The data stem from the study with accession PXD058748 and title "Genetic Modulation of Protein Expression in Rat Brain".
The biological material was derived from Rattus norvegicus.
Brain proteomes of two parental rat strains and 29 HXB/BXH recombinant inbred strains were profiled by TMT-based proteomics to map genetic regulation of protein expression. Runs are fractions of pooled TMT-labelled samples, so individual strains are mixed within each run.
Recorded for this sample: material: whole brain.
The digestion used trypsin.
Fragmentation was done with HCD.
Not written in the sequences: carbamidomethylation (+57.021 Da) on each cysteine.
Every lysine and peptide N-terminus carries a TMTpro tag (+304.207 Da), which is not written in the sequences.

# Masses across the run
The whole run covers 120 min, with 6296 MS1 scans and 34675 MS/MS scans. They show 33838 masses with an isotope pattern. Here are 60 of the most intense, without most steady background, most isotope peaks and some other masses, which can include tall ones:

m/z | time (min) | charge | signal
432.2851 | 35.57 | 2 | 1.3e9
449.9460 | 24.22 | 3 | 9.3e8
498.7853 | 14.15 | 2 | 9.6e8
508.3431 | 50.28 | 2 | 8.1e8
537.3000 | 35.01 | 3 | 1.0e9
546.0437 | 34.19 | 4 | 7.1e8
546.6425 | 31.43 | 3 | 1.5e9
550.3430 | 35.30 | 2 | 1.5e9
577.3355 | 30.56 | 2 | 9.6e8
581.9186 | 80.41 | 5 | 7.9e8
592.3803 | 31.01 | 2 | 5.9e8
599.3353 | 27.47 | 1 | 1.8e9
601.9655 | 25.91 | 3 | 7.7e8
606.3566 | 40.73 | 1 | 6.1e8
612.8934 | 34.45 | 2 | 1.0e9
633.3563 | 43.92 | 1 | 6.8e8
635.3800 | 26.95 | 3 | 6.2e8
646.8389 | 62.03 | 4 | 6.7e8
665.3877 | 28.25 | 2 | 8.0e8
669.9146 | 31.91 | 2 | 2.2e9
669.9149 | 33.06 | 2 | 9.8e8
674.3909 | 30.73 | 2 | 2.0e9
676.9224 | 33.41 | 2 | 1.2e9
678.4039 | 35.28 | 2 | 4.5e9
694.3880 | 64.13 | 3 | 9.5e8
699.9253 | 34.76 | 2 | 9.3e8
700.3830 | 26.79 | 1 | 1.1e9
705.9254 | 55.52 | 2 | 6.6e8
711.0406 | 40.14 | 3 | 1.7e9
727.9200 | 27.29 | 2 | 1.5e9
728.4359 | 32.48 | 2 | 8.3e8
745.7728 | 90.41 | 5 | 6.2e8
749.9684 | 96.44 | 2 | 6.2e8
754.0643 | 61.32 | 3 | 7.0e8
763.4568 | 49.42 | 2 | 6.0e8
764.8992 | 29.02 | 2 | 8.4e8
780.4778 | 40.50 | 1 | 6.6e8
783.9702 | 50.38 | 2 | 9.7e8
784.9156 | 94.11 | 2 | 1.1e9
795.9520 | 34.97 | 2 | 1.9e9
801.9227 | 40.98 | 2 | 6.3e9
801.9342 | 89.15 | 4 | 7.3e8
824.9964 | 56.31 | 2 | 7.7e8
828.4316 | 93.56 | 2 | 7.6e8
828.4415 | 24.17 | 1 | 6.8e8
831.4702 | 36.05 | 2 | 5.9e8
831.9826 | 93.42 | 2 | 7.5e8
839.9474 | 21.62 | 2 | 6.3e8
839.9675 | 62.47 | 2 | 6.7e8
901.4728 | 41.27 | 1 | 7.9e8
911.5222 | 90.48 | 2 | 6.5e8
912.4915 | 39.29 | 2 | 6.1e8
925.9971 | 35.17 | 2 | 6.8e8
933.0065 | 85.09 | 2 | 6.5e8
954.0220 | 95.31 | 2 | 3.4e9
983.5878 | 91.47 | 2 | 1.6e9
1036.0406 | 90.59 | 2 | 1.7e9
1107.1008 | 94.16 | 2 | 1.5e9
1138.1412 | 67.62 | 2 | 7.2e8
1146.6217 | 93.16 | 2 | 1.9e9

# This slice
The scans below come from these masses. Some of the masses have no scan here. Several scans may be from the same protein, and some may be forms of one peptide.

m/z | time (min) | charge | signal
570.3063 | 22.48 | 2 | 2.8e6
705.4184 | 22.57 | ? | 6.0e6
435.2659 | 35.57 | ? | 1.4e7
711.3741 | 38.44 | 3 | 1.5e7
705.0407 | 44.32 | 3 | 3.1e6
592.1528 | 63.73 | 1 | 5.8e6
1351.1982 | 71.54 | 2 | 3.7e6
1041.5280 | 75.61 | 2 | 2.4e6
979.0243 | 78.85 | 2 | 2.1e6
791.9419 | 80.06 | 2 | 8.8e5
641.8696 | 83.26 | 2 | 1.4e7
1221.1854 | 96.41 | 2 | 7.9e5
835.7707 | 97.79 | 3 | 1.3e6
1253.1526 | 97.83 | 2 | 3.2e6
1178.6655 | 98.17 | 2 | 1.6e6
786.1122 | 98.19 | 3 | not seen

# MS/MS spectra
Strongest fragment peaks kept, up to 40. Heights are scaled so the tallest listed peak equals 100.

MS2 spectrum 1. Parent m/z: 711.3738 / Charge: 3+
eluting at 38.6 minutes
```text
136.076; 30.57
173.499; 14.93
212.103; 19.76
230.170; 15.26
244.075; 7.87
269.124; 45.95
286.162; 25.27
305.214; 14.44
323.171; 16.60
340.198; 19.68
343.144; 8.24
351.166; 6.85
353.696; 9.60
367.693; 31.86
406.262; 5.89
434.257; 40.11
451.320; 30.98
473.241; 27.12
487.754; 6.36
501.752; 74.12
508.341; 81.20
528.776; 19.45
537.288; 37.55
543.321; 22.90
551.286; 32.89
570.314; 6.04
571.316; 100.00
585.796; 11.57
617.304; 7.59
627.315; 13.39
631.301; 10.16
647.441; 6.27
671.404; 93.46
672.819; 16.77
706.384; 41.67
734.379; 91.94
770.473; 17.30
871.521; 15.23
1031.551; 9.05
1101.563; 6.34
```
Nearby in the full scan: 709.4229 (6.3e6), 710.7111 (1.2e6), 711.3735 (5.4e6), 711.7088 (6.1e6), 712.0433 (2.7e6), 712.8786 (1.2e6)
Peptide matches:
  EHYPNGVCTVYGK (confidence 99%)
From: F-actin-capping protein subunit alpha-2 (Capza2, Q3T1K5)
Labelled peaks: imm(Y) at 136.076 | PN internal at 212.103 | PNG internal at 269.124 | b2++ at 286.162 | tag ion at 305.214 | b3++ at 367.693 | a1 at 406.262 | b1 at 434.257 | y1 at 451.320 | b5++ at 473.241 | b6++ at 501.752 | y2 at 508.341 | a2 at 543.321 | b7++ at 551.286 | b2 at 571.316 | b8++ at 631.301 | y3 at 671.404 | b9-H2O++ at 672.819 | a3 at 706.384 | b3 at 734.379 | y4 at 770.473 | y5 at 871.521 | y6 at 1031.551 | b7 at 1101.563

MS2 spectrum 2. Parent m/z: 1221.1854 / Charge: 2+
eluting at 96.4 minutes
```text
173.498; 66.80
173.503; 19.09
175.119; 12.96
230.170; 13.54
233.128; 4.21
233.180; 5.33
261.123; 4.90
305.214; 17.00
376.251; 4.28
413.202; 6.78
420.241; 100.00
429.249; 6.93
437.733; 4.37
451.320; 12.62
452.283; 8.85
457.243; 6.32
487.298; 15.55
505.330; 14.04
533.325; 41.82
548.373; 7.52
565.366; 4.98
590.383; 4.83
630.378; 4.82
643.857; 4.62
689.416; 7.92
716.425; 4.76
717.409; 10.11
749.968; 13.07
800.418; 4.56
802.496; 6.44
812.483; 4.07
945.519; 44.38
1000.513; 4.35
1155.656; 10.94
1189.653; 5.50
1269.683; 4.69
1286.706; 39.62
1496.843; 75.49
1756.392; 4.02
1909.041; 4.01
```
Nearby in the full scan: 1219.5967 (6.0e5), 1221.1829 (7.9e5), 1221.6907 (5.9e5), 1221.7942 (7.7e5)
Peptide matches:
  DLPSLDPLPPYVLTEAQLR (confidence 99%)
From: Cytoplasmic tRNA 2-thiolation protein 2 (Ctu2, Q3B7U4)
Labelled peaks: y1 at 175.119 | PY-CO internal at 233.128 | PY internal at 261.123 | tag ion at 305.214 | PSLD internal at 413.202 | b1 at 420.241 | PPYV internal at 457.243 | y4 at 487.298 | a2 at 505.330 | b2 at 533.325 | b3 at 630.378 | y11++ at 643.857 | a4 at 689.416 | b4 at 717.409 | b5-H2O at 812.483 | b6 at 945.519 | b8 at 1155.656 | y10 at 1189.653 | y11-NH3 at 1269.683 | y11 at 1286.706 | y13 at 1496.843 | y17 at 1909.041

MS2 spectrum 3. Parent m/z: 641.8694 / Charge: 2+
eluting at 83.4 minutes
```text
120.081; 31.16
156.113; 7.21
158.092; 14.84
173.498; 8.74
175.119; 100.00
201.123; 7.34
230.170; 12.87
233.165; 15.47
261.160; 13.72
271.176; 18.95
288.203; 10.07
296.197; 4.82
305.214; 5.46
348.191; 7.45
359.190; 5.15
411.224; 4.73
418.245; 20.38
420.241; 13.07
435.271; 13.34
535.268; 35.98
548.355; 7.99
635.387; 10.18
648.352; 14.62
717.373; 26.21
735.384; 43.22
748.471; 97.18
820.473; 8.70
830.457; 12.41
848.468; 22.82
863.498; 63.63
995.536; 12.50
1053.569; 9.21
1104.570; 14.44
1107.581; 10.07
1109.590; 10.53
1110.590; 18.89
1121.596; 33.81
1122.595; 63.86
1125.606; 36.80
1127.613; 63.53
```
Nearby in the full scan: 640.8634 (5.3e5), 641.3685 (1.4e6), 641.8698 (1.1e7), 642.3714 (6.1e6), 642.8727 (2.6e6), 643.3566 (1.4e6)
Peptide matches:
  DDISIFLR (confidence 99%)
From: Ataxin-10 (Atxn10, Q9ER24)
Labelled peaks: imm(F) at 120.081 | y1-NH3 at 158.092 | y1 at 175.119 | IS internal at 201.123 | IF-CO internal at 233.165 | IF internal at 261.160 | y2-NH3 at 271.176 | y2 at 288.203 | tag ion at 305.214 | SIF internal at 348.191 | y3-NH3 at 418.245 | b1 at 420.241 | y3 at 435.271 | b2 at 535.268 | y4 at 548.355 | y5 at 635.387 | b3 at 648.352 | b4-H2O at 717.373 | b4 at 735.384 | y6 at 748.471 | a5 at 820.473 | b5-H2O at 830.457 | b5 at 848.468 | y7 at 863.498 | b6 at 995.536

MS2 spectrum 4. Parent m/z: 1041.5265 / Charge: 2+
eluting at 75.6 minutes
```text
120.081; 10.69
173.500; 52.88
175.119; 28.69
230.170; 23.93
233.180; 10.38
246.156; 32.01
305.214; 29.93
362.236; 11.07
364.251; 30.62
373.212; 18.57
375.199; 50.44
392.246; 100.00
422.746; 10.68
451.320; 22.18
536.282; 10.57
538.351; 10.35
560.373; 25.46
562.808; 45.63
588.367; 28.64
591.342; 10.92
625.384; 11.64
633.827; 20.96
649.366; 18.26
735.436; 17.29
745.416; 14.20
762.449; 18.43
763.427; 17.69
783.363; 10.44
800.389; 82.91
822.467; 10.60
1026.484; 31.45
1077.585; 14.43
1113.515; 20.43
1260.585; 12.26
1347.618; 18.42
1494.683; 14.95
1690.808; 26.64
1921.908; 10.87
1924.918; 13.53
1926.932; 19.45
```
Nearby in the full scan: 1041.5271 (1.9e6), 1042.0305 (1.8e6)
Peptide matches:
  SPVFSFSPEPGVGDEAR (confidence 99%)
From: Serine/threonine-protein kinase BRSK1 (Brsk1, B2DD29)
Labelled peaks: imm(F) at 120.081 | y1 at 175.119 | y2 at 246.156 | tag ion at 305.214 | a1 at 364.251 | y3 at 375.199 | b1 at 392.246 | a3 at 560.373 | b3 at 588.367 | b4 at 735.436 | y8-NH3 at 783.363 | y8 at 800.389 | b5 at 822.467 | y10 at 1026.484 | y11 at 1113.515 | y12 at 1260.585 | y13 at 1347.618 | y14 at 1494.683 | y16 at 1690.808

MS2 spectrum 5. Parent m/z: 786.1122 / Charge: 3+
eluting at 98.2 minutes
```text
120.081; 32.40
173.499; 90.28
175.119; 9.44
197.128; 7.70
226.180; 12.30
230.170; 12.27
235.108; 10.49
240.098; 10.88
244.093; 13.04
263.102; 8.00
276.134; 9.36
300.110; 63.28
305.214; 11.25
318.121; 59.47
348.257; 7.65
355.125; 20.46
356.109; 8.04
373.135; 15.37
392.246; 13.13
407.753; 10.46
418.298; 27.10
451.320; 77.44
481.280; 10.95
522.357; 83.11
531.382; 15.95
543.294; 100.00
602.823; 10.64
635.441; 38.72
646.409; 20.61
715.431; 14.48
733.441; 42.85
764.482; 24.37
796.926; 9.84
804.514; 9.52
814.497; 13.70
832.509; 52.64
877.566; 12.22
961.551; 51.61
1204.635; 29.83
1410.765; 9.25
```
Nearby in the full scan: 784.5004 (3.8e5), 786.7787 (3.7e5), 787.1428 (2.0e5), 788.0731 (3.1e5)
Peptide matches:
  LLDSVEQDFQLEIAK (confidence 99%)
From: Protein tyrosine kinase 9-like (A6-related protein) (Predicted), isoform CRA_a (Ptk9l_predicted, A6I2Q0)
Labelled peaks: imm(F) at 120.081 | DF-CO internal at 235.108 | QD internal at 244.093 | DF internal at 263.102 | FQ internal at 276.134 | tag ion at 305.214 | EQD-H2O internal at 355.125 | EQD internal at 373.135 | b1 at 418.298 | y1 at 451.320 | y2 at 522.357 | b2 at 531.382 | y3 at 635.441 | b3 at 646.409 | b4-H2O at 715.431 | b4 at 733.441 | y4 at 764.482 | a5 at 804.514 | b5-H2O at 814.497 | b5 at 832.509 | y5 at 877.566 | b6 at 961.551 | b8 at 1204.635

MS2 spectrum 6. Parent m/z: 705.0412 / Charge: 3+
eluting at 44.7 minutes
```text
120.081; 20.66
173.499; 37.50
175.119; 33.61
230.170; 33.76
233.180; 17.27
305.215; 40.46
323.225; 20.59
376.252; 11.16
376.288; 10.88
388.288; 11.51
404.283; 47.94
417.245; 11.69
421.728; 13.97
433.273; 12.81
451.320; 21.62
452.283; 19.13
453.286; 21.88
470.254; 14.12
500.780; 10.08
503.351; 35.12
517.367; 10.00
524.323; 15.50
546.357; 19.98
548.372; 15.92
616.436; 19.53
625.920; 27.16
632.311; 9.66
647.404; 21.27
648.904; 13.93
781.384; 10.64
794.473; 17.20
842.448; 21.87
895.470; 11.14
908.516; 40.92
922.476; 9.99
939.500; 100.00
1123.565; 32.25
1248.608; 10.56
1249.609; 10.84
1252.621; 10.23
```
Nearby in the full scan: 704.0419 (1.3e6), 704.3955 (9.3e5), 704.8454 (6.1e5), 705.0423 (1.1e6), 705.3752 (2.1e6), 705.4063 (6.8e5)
Peptide matches:
  AGLTFNHEPPLSQNQR (confidence 99%)
From: Protein MON2 homolog (Mon2, D3ZCG3)
Labelled peaks: imm(F) at 120.081 | y1 at 175.119 | tag ion at 305.215 | b1 at 376.252 | y7++ at 421.728 | b2 at 433.273 | y8++ at 470.254 | b3 at 546.357 | y5 at 632.311 | b4 at 647.404 | b5 at 794.473 | y7 at 842.448 | b6 at 908.516 | y8-NH3 at 922.476 | y8 at 939.500

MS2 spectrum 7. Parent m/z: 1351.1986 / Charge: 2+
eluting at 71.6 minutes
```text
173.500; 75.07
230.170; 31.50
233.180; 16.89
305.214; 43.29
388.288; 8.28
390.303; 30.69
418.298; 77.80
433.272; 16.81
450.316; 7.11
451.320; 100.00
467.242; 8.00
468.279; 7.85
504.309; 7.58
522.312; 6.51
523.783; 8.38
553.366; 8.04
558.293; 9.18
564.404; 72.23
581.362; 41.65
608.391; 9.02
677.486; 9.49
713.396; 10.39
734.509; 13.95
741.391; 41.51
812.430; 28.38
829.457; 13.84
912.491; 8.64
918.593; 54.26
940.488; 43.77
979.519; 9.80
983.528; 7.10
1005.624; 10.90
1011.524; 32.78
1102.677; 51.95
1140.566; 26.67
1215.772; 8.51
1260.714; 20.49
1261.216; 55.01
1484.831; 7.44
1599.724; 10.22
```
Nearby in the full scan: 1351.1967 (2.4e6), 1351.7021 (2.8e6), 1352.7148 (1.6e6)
Peptide matches:
  LYCAQAEGGSEEPSPSGILK (confidence 99%)
From: Band 3 anion transport protein (Slc4a1, P23562)
Labelled peaks: tag ion at 305.214 | a1 at 390.303 | b1 at 418.298 | y1 at 451.320 | PSGIL internal at 468.279 | a2 at 553.366 | y2 at 564.404 | b2 at 581.362 | y3 at 677.486 | a3 at 713.396 | y4 at 734.509 | b3 at 741.391 | b4 at 812.430 | a5 at 912.491 | y6 at 918.593 | b5 at 940.488 | a6 at 983.528 | y7 at 1005.624 | b6 at 1011.524 | y8 at 1102.677 | b7 at 1140.566 | b12 at 1599.724

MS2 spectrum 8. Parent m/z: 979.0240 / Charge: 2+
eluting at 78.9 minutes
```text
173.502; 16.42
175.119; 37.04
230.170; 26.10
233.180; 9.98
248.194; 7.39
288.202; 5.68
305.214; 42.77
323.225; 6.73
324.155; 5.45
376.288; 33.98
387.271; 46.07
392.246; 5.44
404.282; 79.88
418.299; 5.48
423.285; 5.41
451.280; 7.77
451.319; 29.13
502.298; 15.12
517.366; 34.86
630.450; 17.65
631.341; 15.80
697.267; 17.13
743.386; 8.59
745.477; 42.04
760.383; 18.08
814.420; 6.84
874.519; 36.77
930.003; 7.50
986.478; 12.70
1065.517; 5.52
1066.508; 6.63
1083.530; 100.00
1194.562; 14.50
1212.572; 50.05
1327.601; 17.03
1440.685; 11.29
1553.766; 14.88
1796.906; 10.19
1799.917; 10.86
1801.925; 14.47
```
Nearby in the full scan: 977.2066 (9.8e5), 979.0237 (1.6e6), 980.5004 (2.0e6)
Peptide matches:
  VLLDEPPEEEDVLR (confidence 99%)
From: Testis development-related protein (Tdrp, Q498E2)
Labelled peaks: y1 at 175.119 | y2 at 288.202 | tag ion at 305.214 | EPP internal at 324.155 | a1 at 376.288 | y3 at 387.271 | b1 at 404.282 | y4 at 502.298 | b2 at 517.366 | b3 at 630.450 | y5 at 631.341 | PPEEED internal at 697.267 | b4 at 745.477 | y6 at 760.383 | b5 at 874.519 | y8 at 986.478 | y9-H2O at 1065.517 | y9-NH3 at 1066.508 | y9 at 1083.530 | y10-H2O at 1194.562 | y10 at 1212.572 | y11 at 1327.601 | y12 at 1440.685 | y13 at 1553.766

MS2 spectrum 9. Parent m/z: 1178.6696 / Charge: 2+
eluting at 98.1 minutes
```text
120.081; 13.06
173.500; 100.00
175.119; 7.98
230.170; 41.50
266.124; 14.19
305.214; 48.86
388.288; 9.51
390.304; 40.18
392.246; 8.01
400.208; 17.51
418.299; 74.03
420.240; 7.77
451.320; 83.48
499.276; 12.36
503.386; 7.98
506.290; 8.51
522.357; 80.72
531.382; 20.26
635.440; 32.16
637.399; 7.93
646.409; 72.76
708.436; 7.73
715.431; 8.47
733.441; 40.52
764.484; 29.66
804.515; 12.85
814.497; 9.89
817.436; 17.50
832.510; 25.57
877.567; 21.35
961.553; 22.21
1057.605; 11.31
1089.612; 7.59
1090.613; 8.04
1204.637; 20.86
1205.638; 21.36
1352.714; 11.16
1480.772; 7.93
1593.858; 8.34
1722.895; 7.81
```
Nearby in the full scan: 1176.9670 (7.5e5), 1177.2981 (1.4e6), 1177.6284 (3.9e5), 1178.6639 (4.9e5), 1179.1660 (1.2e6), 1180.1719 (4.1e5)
The same neutral mass as scan 5, in a different charge state and at about the same time. Recurring here: scan 5's b5, b6, b8, y1, y2, y3, y4 and y5.
Peptide matches:
  LLDSVEQDFQLEIAK (confidence 99%)
From: Protein tyrosine kinase 9-like (A6-related protein) (Predicted), isoform CRA_a (Ptk9l_predicted, A6I2Q0)
Labelled peaks: imm(F) at 120.081 | tag ion at 305.214 | a1 at 390.304 | b1 at 418.299 | y1 at 451.320 | a2 at 503.386 | y2 at 522.357 | b2 at 531.382 | y3 at 635.440 | b3 at 646.409 | b4-H2O at 715.431 | b4 at 733.441 | y4 at 764.484 | a5 at 804.515 | b5-H2O at 814.497 | b5 at 832.510 | y5 at 877.567 | b6 at 961.553 | b7 at 1089.612 | b7 isotope at 1090.613 | b8 at 1204.637 | b8 isotope at 1205.638

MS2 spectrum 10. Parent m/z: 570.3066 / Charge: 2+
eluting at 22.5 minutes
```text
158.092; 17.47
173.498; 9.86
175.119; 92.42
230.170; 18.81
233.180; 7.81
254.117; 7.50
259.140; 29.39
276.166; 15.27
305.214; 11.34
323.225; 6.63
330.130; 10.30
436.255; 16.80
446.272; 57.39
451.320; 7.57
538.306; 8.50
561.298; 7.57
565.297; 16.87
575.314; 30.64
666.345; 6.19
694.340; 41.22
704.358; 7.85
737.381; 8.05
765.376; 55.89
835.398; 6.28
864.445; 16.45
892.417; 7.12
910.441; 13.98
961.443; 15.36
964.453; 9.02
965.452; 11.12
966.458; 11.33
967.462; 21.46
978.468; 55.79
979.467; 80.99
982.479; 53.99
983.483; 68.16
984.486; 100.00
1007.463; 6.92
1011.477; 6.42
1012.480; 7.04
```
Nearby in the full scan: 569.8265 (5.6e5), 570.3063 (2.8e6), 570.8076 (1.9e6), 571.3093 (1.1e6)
Peptide matches:
  MEEAVTR (confidence 99%)
From: Small G protein signaling modulator 1 (Sgsm1, A0A8I6A6E1)
Labelled peaks: y1-NH3 at 158.092 | y1 at 175.119 | y2-NH3 at 259.140 | y2 at 276.166 | tag ion at 305.214 | EEA internal at 330.130 | b1 at 436.255 | y4 at 446.272 | precursor-H2O++ at 561.298 | b2 at 565.297 | y5 at 575.314 | a3 at 666.345 | b3 at 694.340 | y6 at 704.358 | a4 at 737.381 | b4 at 765.376 | b5 at 864.445

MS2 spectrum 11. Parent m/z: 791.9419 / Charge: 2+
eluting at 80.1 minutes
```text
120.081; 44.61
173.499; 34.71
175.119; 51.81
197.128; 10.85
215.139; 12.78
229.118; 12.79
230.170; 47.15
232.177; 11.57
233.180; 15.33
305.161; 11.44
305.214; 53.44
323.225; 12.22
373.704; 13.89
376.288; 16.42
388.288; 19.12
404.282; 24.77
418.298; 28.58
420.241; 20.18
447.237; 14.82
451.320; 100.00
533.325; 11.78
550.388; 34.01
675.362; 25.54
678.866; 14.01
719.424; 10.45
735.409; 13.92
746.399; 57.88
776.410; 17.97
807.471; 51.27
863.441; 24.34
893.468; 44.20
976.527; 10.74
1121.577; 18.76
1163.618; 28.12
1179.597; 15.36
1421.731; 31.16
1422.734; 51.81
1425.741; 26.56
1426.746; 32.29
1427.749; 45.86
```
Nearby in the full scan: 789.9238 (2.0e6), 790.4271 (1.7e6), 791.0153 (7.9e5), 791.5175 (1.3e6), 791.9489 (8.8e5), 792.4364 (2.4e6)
Peptide matches:
  VEQDSLLTAFR (confidence 99%)
From: Ataxin-10 (Atxn10, Q9ER24)
Labelled peaks: imm(F) at 120.081 | y1 at 175.119 | y2-NH3 at 305.161 | tag ion at 305.214 | a1 at 376.288 | b1 at 404.282 | b2 at 533.325 | b4 at 776.410 | y7 at 807.471 | b5 at 863.441 | b6 at 976.527 | y10 at 1179.597

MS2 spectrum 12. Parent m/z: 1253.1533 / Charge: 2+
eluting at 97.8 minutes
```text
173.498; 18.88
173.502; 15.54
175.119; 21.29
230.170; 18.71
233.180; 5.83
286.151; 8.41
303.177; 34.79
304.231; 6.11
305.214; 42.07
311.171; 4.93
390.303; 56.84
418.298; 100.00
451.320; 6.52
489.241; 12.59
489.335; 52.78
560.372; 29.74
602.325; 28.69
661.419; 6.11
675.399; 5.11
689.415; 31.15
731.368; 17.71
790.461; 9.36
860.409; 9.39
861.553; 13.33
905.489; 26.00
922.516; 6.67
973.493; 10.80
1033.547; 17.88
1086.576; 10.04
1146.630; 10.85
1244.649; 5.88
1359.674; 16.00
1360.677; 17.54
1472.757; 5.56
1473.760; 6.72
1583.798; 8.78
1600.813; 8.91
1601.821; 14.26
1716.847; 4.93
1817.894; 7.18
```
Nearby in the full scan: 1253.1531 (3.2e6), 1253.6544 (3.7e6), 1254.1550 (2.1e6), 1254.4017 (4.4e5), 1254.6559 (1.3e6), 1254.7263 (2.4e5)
Peptide matches:
  IAAETDQIGSEIIEELGEQR (confidence 99%)
From: Vesicle transport through interaction with t-SNAREs homolog 1B (Vti1b, P58200)
Labelled peaks: y1 at 175.119 | y2-NH3 at 286.151 | y2 at 303.177 | tag ion at 305.214 | a1 at 390.303 | b1 at 418.298 | y4 at 489.241 | b2 at 489.335 | b3 at 560.372 | y5 at 602.325 | a4 at 661.419 | b4 at 689.415 | y6 at 731.368 | b5 at 790.461 | y7 at 860.409 | b6 at 905.489 | y8 at 973.493 | b7 at 1033.547 | y9 at 1086.576 | b8 at 1146.630 | precursor-NH3++ at 1244.649 | y12 at 1359.674 | y12 isotope at 1360.677 | y13 at 1472.757 | y13 isotope at 1473.760 | y14-NH3 at 1583.798 | y14 at 1600.813 | y14 isotope at 1601.821

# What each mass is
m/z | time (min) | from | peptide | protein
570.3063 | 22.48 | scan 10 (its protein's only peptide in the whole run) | MEEAVTR | Sgsm1 (rests on one peptide)
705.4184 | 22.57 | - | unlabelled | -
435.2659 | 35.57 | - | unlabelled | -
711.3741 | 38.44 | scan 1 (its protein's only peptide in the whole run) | EHYPNGVCTVYGK | Capza2 (rests on one peptide)
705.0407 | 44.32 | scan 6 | AGLTFNHEPPLSQNQR | Mon2
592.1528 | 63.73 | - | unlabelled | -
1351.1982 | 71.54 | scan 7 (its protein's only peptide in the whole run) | LYCAQAEGGSEEPSPSGILK | Slc4a1 (rests on one peptide)
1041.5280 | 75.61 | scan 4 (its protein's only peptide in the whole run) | SPVFSFSPEPGVGDEAR | Brsk1 (rests on one peptide)
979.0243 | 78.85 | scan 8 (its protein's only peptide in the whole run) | VLLDEPPEEEDVLR | Tdrp (rests on one peptide)
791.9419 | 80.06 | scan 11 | VEQDSLLTAFR | Atxn10
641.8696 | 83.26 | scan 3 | DDISIFLR | Atxn10
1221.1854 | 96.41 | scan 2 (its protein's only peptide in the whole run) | DLPSLDPLPPYVLTEAQLR | Ctu2 (rests on one peptide)
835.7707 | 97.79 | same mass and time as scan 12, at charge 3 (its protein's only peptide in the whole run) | IAAETDQIGSEIIEELGEQR | Vti1b (rests on one peptide)
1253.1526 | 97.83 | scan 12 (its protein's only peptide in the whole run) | IAAETDQIGSEIIEELGEQR | Vti1b (rests on one peptide)
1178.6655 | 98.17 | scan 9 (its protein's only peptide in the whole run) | LLDSVEQDFQLEIAK | Protein tyrosine kinase 9-like (A6-related protein) (Predicted), isoform CRA_a (A6I2Q0) (rests on one peptide)
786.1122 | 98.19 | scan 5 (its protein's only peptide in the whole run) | LLDSVEQDFQLEIAK | Protein tyrosine kinase 9-like (A6-related protein) (Predicted), isoform CRA_a (A6I2Q0) (rests on one peptide)

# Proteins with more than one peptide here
- Scans 3 and 11: 2 peptides of Ataxin-10 (Atxn10, Q9ER24). These scans cover residues 123-133 and 263-270 of its 475 residues.